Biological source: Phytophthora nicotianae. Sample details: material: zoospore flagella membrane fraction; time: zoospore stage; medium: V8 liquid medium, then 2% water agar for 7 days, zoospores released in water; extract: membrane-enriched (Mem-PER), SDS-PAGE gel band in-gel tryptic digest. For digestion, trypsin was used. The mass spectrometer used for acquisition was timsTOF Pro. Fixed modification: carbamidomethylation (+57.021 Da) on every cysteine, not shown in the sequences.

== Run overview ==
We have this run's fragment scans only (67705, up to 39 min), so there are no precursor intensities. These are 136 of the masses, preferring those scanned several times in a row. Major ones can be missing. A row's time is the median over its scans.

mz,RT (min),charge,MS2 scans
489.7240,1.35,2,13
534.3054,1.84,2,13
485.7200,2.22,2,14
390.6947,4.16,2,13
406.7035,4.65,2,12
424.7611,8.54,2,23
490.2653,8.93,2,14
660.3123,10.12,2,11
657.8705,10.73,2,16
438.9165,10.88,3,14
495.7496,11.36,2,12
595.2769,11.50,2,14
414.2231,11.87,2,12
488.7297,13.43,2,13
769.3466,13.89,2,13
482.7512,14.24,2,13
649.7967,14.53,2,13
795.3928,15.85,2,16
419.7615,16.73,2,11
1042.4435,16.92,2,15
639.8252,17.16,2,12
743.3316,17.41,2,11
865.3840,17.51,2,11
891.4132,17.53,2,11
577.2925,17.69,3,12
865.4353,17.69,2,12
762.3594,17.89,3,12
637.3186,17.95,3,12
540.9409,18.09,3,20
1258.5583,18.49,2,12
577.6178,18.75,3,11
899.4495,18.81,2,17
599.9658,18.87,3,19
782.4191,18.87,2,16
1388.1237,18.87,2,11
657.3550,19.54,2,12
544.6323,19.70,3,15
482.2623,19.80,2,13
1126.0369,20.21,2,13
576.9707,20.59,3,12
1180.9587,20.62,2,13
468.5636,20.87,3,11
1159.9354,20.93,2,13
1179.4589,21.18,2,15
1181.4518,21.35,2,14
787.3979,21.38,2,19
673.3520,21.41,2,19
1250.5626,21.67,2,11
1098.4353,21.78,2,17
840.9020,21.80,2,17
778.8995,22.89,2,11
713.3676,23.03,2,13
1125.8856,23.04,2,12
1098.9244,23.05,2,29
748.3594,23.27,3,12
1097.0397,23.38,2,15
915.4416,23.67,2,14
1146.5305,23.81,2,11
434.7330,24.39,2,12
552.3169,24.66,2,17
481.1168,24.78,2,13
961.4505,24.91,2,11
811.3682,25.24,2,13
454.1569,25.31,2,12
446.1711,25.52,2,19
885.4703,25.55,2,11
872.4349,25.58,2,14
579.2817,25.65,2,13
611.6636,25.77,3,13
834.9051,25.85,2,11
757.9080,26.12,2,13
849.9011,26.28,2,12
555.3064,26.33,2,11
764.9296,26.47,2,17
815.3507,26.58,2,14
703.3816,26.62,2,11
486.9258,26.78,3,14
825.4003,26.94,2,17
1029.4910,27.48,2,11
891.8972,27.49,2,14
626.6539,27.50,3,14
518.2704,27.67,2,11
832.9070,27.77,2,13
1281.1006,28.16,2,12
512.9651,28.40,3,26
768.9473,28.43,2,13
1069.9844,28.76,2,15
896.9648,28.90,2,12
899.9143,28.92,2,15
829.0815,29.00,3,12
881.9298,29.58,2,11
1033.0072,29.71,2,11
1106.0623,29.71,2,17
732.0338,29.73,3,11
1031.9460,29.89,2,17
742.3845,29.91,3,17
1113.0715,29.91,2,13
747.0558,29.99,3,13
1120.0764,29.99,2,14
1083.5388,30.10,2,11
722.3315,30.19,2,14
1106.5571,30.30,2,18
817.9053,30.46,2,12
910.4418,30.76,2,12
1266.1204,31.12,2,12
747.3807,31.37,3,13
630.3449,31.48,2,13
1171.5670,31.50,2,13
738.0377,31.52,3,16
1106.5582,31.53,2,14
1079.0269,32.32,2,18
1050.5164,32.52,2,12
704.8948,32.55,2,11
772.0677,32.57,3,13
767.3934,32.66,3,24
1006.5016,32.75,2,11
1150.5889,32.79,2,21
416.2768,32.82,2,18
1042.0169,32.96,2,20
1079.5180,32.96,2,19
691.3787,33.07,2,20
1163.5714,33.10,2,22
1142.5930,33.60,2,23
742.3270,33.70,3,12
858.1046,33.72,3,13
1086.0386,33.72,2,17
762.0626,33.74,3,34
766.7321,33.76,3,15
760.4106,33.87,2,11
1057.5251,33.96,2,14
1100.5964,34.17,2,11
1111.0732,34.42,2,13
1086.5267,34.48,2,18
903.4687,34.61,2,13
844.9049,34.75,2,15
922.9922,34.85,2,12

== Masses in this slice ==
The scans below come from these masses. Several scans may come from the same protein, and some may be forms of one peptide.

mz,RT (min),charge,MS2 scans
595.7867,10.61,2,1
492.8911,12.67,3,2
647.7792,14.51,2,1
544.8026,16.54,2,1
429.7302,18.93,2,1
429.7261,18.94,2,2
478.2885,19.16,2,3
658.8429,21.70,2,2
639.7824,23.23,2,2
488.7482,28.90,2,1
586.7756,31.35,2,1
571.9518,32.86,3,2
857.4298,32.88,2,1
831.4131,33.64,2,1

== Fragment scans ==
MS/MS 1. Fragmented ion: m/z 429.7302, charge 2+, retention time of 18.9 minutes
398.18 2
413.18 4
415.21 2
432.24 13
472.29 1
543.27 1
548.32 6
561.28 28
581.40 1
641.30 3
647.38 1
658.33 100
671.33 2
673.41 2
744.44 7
Best candidate: SLPEWAR
How sure: 98%
Protein: Copine-4 (AM587_10010937, A0A0W8CIM0)
Peak labels:
432.24 → y_3
561.28 → y_4
658.33 → y_5
415.21 → y_3-NH3
543.27 → y_4-H2O
641.30 → y_5-NH3
413.18 → int(PEW)

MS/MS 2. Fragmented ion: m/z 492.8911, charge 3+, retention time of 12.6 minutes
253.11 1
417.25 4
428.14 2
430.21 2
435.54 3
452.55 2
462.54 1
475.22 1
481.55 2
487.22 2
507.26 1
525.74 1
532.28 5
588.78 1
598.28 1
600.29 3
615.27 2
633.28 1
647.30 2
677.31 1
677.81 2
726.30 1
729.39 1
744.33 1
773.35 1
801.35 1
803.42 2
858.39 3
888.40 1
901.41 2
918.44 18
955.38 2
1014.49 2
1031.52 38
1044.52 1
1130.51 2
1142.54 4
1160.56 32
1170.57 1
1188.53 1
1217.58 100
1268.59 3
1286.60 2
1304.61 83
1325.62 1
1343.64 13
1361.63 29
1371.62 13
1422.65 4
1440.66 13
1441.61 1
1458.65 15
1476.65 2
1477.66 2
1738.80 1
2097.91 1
Best candidate: DGSGELDRDDLER
How sure: 99%
Protein: Copine-4 (AM587_10010937, A0A0W8CIM0)
Peak labels:
417.25 → y_3
532.28 → y_4
647.30 → y_5
803.42 → y_6
918.44 → y_7
1031.52 → y_8
1160.56 → y_9
1217.58 → y_10
1304.61 → y_11
435.54 → y_11^3+
1361.63 → y_12
901.41 → y_7-NH3
1014.49 → y_8-NH3
507.26 → y_8-H2O^2+
1142.54 → y_9-H2O
600.29 → y_10-H2O^2+
1286.60 → y_11-H2O
1343.64 → y_12-H2O
428.14 → b_5-H2O
487.22 → precursor-NH3^3+
1476.65 → precursor
1477.66 → precursor 13C

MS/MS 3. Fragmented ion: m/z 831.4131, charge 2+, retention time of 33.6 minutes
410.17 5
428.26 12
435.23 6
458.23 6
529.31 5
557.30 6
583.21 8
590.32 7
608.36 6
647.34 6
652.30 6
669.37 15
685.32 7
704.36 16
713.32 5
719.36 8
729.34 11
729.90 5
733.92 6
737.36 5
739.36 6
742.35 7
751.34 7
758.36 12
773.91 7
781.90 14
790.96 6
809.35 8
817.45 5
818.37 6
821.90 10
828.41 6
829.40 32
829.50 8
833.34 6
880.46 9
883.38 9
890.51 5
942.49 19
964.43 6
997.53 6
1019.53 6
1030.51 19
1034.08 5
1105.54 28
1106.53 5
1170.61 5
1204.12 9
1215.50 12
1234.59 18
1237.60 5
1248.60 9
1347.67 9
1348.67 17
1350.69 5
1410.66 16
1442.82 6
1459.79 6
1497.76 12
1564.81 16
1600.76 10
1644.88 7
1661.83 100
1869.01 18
Best candidate: VSQLEYLCYM[Oxidation]LVK
How sure: 90%
Protein: Copine-4 (AM587_10010937, A0A0W8CIM0)
Peak labels:
669.37 → y_5
829.40 → y_6
942.49 → y_7
1105.54 → y_8
1234.59 → y_9
1347.67 → y_10
781.90 → y_12^2+
428.26 → b_4
557.30 → b_5
1661.83 → precursor
458.23 → int(SQLE)

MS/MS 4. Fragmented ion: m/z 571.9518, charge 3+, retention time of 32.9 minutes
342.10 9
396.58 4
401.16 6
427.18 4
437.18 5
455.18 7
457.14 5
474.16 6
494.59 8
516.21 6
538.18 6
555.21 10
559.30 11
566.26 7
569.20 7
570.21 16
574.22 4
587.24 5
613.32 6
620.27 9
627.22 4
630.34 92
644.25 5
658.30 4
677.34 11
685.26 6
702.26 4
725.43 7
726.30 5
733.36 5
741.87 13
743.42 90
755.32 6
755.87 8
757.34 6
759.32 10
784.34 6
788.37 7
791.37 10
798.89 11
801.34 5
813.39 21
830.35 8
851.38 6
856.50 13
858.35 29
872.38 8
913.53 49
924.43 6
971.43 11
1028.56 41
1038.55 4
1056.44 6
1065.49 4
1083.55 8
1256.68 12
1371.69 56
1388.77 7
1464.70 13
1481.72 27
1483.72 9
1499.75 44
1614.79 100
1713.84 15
Best candidate: VDQDDLDGIIAQFHK
How sure: 99%
Protein: Copine-4 (AM587_10010937, A0A0W8CIM0)
Peak labels:
559.30 → y_4
630.34 → y_5
743.42 → y_6
856.50 → y_7
913.53 → y_8
1028.56 → y_9
1256.68 → y_11
1371.69 → y_12
1499.75 → y_13
1614.79 → y_14
858.35 → b_8
971.43 → b_9
613.32 → y_5-NH3
677.34 → y_12-H2O^2+
1481.72 → y_13-H2O
741.87 → y_13-NH3^2+
798.89 → y_14-H2O^2+
555.21 → b_5-H2O
830.35 → a_8
1713.84 → precursor

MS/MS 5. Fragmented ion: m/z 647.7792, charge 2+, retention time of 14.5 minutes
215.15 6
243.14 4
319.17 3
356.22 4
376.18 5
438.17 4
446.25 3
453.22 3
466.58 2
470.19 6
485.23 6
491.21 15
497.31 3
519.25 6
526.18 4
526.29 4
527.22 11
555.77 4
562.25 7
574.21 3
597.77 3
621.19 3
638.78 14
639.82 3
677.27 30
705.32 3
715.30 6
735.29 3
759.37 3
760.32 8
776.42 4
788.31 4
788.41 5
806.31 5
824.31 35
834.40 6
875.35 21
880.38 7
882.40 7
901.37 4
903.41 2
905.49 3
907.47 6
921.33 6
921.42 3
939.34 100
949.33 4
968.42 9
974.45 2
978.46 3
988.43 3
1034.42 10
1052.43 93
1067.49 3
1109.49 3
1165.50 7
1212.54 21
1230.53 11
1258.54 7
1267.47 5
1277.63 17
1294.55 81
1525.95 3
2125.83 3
Best candidate: ELLDM[Oxidation]DADGDGK
How sure: 99%
Protein: Copine-4 (AM587_10010937, A0A0W8CIM0)
Peak labels:
319.17 → y_3
376.18 → y_4
491.21 → y_5
562.25 → y_6
677.27 → y_7
824.31 → y_8
939.34 → y_9
1052.43 → y_10
1165.50 → y_11
356.22 → b_3
760.32 → y_8-CH4SO
806.31 → y_8-H2O
875.35 → y_9-CH4SO
921.33 → y_9-H2O
1034.42 → y_10-H2O
715.30 → b_6-H2O
901.37 → b_8-H2O
638.78 → precursor-H2O^2+
1294.55 → precursor

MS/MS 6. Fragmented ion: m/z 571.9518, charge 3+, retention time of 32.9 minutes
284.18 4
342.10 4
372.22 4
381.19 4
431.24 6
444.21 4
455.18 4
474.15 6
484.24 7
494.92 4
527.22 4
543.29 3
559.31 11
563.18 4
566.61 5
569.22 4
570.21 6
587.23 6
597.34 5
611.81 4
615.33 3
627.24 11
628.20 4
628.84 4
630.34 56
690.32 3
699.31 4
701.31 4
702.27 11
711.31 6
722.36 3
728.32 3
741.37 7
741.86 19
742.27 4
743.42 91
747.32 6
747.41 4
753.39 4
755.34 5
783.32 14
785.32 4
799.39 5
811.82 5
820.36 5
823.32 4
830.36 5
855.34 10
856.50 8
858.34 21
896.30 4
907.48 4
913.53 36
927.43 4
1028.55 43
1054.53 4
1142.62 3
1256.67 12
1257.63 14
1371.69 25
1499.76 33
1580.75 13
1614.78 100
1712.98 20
Same precursor as scan 4 and at about the same time. The peaks in common include that scan's y_6, y_7, y_8, y_9, y_11, y_12, y_13 and y_14.
Best candidate: VDQDDLDGIIAQFHK
How sure: 99%
Protein: Copine-4 (AM587_10010937, A0A0W8CIM0)
Peak labels:
431.24 → y_3
559.31 → y_4
630.34 → y_5
743.42 → y_6
372.22 → y_6^2+
856.50 → y_7
913.53 → y_8
1028.55 → y_9
1256.67 → y_11
628.84 → y_11^2+
1371.69 → y_12
1499.76 → y_13
1614.78 → y_14
858.34 → b_8
741.37 → y_13-H2O^2+
741.86 → y_13-NH3^2+
799.39 → y_14-NH3^2+
783.32 → b_7-H2O
830.36 → a_8
474.15 → int(DQDD)

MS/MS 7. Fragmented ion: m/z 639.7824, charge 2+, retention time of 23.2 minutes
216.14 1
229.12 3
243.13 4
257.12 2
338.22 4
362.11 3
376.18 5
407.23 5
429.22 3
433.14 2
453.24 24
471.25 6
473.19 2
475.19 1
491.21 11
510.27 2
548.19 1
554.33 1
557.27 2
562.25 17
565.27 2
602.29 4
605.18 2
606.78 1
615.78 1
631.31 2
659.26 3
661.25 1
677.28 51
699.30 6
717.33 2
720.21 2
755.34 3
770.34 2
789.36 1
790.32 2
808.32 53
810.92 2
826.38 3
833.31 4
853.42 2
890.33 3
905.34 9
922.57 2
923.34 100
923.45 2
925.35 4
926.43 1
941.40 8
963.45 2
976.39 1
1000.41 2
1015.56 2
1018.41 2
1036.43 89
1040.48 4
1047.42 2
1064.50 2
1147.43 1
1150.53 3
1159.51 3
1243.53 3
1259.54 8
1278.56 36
Against scan 5, this peptide measures about 15.99 Da lighter. The peaks in common include that scan's y_4, y_5, y_6 and y_7. Shifted by that mass: that scan's y_8 to 808.32, y_9 to 923.34, y_10 to 1036.43.
Best candidate: ELLDMDADGDGK
How sure: 99%
Protein: Copine-4 (AM587_10010937, A0A0W8CIM0)
Peak labels:
376.18 → y_4
491.21 → y_5
562.25 → y_6
677.28 → y_7
808.32 → y_8
923.34 → y_9
1036.43 → y_10
243.13 → b_2
471.25 → b_4
602.29 → b_5
473.19 → y_5-H2O
659.26 → y_7-H2O
790.32 → y_8-H2O
905.34 → y_9-H2O
1018.41 → y_10-H2O
453.24 → b_4-H2O
699.30 → b_6-H2O
770.34 → b_7-H2O
1278.56 → precursor
229.12 → int(LD)
433.14 → int(DMDA)
475.19 → int(LDMD)

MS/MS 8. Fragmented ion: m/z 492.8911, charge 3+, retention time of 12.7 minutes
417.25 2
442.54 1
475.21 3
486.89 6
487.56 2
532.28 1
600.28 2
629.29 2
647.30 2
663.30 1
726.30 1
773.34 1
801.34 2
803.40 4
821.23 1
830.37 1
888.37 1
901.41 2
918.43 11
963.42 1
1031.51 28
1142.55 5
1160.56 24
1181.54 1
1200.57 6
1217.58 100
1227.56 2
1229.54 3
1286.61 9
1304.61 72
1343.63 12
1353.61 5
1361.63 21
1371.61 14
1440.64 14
Same precursor as scan 2 and at about the same time. Recurring here: scan 2's y_5, y_6, y_7, y_8, y_9, y_10, y_11 and y_12.
Best candidate: DGSGELDRDDLER
How sure: 99%
Protein: Copine-4 (AM587_10010937, A0A0W8CIM0)
Peak labels:
417.25 → y_3
647.30 → y_5
803.40 → y_6
918.43 → y_7
1031.51 → y_8
1160.56 → y_9
1217.58 → y_10
1304.61 → y_11
1361.63 → y_12
830.37 → b_8
629.29 → y_5-H2O
901.41 → y_7-NH3
1142.55 → y_9-H2O
600.28 → y_10-H2O^2+
1286.61 → y_11-H2O
1343.63 → y_12-H2O
486.89 → precursor-H2O^3+

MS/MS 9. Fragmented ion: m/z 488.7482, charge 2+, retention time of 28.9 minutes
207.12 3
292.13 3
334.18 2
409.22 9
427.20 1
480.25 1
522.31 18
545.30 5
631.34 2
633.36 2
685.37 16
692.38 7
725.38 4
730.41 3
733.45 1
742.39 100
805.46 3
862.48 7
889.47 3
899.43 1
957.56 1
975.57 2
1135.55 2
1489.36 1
Best candidate: SFGYIFSR
How sure: 99%
Protein: 3-isopropylmalate dehydratase large subunit (AM587_10004207, W2FT40)
Peak labels:
409.22 → y_3
522.31 → y_4
685.37 → y_5
742.39 → y_6
889.47 → y_7
292.13 → b_3
334.18 → y_5-H2O^2+
207.12 → a_2

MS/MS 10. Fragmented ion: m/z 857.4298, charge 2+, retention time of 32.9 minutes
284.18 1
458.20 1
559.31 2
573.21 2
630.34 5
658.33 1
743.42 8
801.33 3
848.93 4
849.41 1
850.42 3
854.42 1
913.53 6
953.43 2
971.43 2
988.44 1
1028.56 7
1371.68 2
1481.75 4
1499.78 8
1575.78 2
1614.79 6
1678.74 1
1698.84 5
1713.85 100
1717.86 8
Same neutral mass as scan 4, in a different charge state and at about the same time. The peaks in common include scan 4's b_9, y_4, y_5, y_6, y_8, y_9, y_12 and y_14.
Best candidate: VDQDDLDGIIAQFHK
How sure: 99%
Protein: Copine-4 (AM587_10010937, A0A0W8CIM0)
Peak labels:
559.31 → y_4
630.34 → y_5
743.42 → y_6
913.53 → y_8
1028.56 → y_9
1371.68 → y_12
1614.79 → y_14
573.21 → b_5
801.33 → b_7
971.43 → b_9
1481.75 → y_13-H2O
953.43 → b_9-H2O
848.93 → precursor-NH3^2+
1713.85 → precursor

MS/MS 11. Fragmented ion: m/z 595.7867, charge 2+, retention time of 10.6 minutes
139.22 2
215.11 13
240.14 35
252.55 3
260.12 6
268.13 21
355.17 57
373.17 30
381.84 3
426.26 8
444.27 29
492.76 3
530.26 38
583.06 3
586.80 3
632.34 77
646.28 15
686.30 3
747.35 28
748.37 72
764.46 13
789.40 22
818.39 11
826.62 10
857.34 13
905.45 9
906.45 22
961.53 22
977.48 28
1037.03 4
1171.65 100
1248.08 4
Best candidate: [Acetyl]-ATASADSTTPAR
How sure: 55%
Protein: 3-isopropylmalate dehydratase large subunit (AM587_10004207, W2FT40), if the peptide is right
Peak labels:
632.34 → y_6
818.39 → y_8
905.45 → y_9
215.11 → b_2
373.17 → b_4
646.28 → b_7
530.26 → y_11-H2O^2+
268.13 → b_3-H2O
355.17 → b_4-H2O
586.80 → precursor-H2O^2+
260.12 → int(TAS)

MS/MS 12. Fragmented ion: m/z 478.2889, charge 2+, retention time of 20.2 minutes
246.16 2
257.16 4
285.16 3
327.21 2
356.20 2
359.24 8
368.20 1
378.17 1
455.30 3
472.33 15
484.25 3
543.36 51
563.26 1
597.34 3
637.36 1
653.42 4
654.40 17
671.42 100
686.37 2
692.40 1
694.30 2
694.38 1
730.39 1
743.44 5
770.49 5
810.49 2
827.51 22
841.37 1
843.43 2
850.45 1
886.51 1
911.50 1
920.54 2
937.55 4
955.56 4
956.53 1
Best candidate: GAGVQALIAR
How sure: 99%
Protein: 3-isopropylmalate dehydratase large subunit (AM587_10004207, W2FT40)
Peak labels:
246.16 → y_2
359.24 → y_3
472.33 → y_4
543.36 → y_5
671.42 → y_6
770.49 → y_7
827.51 → y_8
285.16 → b_4
484.25 → b_6
597.34 → b_7
455.30 → y_4-NH3
654.40 → y_6-NH3
810.49 → y_8-NH3
257.16 → a_4
356.20 → int(AGVQ)

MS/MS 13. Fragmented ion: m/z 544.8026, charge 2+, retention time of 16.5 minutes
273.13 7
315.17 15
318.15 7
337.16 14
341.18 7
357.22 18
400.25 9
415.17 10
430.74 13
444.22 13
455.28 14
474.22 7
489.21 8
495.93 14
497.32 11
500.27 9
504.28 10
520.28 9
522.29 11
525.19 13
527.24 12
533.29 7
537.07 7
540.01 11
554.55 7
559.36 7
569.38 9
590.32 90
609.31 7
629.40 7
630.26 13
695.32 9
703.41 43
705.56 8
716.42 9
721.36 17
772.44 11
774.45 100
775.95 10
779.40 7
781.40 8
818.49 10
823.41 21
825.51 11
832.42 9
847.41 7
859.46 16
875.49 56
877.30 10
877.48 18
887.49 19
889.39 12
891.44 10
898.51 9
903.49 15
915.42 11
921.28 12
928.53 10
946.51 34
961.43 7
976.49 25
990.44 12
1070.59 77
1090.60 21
Best candidate: AAATAIGSALDK
How sure: 99%
Protein: Copine-4 (AM587_10010937, A0A0W8CIM0)
Peak labels:
533.29 → y_5
590.32 → y_6
703.41 → y_7
774.45 → y_8
875.49 → y_9
946.51 → y_10
315.17 → b_4
357.22 → y_3-H2O
500.27 → y_11-H2O^2+

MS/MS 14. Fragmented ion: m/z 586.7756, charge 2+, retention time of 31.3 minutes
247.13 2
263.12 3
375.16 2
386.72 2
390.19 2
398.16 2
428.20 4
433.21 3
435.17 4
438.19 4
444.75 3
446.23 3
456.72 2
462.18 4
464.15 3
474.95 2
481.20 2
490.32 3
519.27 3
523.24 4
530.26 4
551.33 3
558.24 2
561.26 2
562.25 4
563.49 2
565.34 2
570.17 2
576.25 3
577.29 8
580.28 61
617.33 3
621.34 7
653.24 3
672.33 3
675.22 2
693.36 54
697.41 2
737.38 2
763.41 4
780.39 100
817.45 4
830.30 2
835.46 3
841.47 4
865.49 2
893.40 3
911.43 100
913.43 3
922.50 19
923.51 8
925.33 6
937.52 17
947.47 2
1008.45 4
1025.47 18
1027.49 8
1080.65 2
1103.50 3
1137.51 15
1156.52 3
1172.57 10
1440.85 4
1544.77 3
Best candidate: FNMSLFEER
How sure: 99%
Protein: 3-isopropylmalate dehydratase large subunit (AM587_10004207, W2FT40)
Peak labels:
433.21 → y_3
580.28 → y_4
693.36 → y_5
780.39 → y_6
911.43 → y_7
1025.47 → y_8
1008.45 → y_8-NH3
462.18 → b_4-H2O
576.25 → b_5-NH3

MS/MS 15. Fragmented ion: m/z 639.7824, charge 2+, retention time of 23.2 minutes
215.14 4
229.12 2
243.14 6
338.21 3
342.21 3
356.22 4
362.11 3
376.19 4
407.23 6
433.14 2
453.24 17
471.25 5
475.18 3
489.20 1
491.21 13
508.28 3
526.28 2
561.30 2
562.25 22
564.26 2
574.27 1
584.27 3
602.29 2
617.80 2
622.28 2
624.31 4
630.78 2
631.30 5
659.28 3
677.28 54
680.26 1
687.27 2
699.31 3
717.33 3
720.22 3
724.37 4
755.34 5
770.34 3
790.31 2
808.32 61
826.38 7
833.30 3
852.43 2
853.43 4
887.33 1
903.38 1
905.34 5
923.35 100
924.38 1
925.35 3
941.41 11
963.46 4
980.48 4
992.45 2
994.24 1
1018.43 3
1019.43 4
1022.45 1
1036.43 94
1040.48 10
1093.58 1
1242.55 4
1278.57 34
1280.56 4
Same precursor as scan 7 and at about the same time. Shared peaks include scan 7's b_5, y_4, y_5, y_6, y_7, y_8, y_9 and y_10.
Best candidate: ELLDMDADGDGK
How sure: 99%
Protein: Copine-4 (AM587_10010937, A0A0W8CIM0)
Peak labels:
376.19 → y_4
491.21 → y_5
562.25 → y_6
677.28 → y_7
808.32 → y_8
923.35 → y_9
1036.43 → y_10
243.14 → b_2
356.22 → b_3
471.25 → b_4
602.29 → b_5
903.38 → b_8
790.31 → y_8-H2O
905.34 → y_9-H2O
1018.43 → y_10-H2O
338.21 → b_3-H2O
453.24 → b_4-H2O
584.27 → b_5-H2O
699.31 → b_6-H2O
770.34 → b_7-H2O
215.14 → a_2
630.78 → precursor-H2O^2+
229.12 → int(LD)
433.14 → int(DMDA)
1019.43 → y_10-H2O 13C
Likely also present: IALQQYGTDIR, 2+, precursor 639.35. Ions: y_5 561.30, y_6 724.37, y_7 852.43, y_9 1093.58

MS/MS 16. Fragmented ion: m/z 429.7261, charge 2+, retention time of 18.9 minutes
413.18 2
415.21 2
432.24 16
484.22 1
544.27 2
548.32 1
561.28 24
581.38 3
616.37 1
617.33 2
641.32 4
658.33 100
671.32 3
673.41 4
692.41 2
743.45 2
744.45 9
Same precursor as scan 1 and at about the same time. Recurring here: that scan's y_3, y_4 and y_5.
Best candidate: SLPEWAR
How sure: 90%
Protein: Copine-4 (AM587_10010937, A0A0W8CIM0)
Peak labels:
432.24 → y_3
561.28 → y_4
658.33 → y_5
415.21 → y_3-NH3
641.32 → y_5-NH3
413.18 → int(PEW)

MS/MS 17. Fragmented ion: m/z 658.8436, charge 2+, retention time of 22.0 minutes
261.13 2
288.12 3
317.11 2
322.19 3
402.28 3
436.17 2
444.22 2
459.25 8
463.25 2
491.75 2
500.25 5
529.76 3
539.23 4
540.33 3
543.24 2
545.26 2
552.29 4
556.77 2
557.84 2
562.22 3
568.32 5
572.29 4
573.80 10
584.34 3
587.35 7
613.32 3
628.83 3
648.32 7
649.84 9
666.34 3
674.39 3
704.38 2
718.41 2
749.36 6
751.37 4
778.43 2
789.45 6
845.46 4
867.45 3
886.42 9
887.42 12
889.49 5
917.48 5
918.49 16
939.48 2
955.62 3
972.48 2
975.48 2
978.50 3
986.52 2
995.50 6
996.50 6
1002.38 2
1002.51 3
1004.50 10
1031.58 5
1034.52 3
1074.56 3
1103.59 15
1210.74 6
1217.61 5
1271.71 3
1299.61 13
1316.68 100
Best candidate: VAFLHTNPDFR
How sure: 90%
Protein: 3-isopropylmalate dehydratase large subunit (AM587_10004207, W2FT40)
Peak labels:
322.19 → y_2
648.32 → y_5
749.36 → y_6
886.42 → y_7
500.25 → y_8^2+
1217.61 → y_10
568.32 → b_5
995.50 → b_9
491.75 → y_8-NH3^2+
540.33 → a_5
649.84 → precursor-H2O^2+
1316.68 → precursor
996.50 → b_9 13C
Likely also present: TIVSNESADIIR, 2+, precursor 659.36. Ions: y_5 587.35, y_6 674.39, y_8 917.48, y_9 1004.50

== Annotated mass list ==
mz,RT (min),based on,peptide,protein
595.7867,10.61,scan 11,[Acetyl]-ATASADSTTPAR (uncertain),"3-isopropylmalate dehydratase large subunit (W2FT40), if the peptide is right"
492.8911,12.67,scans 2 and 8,DGSGELDRDDLER,Copine-4 (A0A0W8CIM0)
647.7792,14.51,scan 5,ELLDM[Oxidation]DADGDGK,Copine-4 (A0A0W8CIM0)
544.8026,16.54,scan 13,AAATAIGSALDK,Copine-4 (A0A0W8CIM0)
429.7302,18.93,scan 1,SLPEWAR,Copine-4 (A0A0W8CIM0)
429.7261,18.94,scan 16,SLPEWAR,Copine-4 (A0A0W8CIM0)
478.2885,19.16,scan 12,GAGVQALIAR,3-isopropylmalate dehydratase large subunit (W2FT40)
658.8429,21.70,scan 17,VAFLHTNPDFR,3-isopropylmalate dehydratase large subunit (W2FT40)
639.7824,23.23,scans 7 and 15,ELLDMDADGDGK,Copine-4 (A0A0W8CIM0)
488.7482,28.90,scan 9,SFGYIFSR,3-isopropylmalate dehydratase large subunit (W2FT40)
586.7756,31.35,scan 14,FNMSLFEER,3-isopropylmalate dehydratase large subunit (W2FT40)
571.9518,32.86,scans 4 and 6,VDQDDLDGIIAQFHK,Copine-4 (A0A0W8CIM0)
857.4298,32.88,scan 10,VDQDDLDGIIAQFHK,Copine-4 (A0A0W8CIM0)
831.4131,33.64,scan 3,VSQLEYLCYM[Oxidation]LVK,Copine-4 (A0A0W8CIM0)

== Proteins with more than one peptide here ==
- Scans 1, 2, 3, 4, 5, 6, 7, 8, 10, 13, 15 and 16: 6 peptides of Copine-4 (AM587_10010937, A0A0W8CIM0). These scans cover residues 937-948, 968-974, 1075-1099, 1103-1117 and 1121-1133 of its 1148 residues.
- Scans 9, 12, 14 and 17: 4 peptides of 3-isopropylmalate dehydratase large subunit (AM587_10004207, W2FT40). These scans cover residues 530-540, 571-588 and 633-641 of its 700 residues. Scan 11 may belong here too.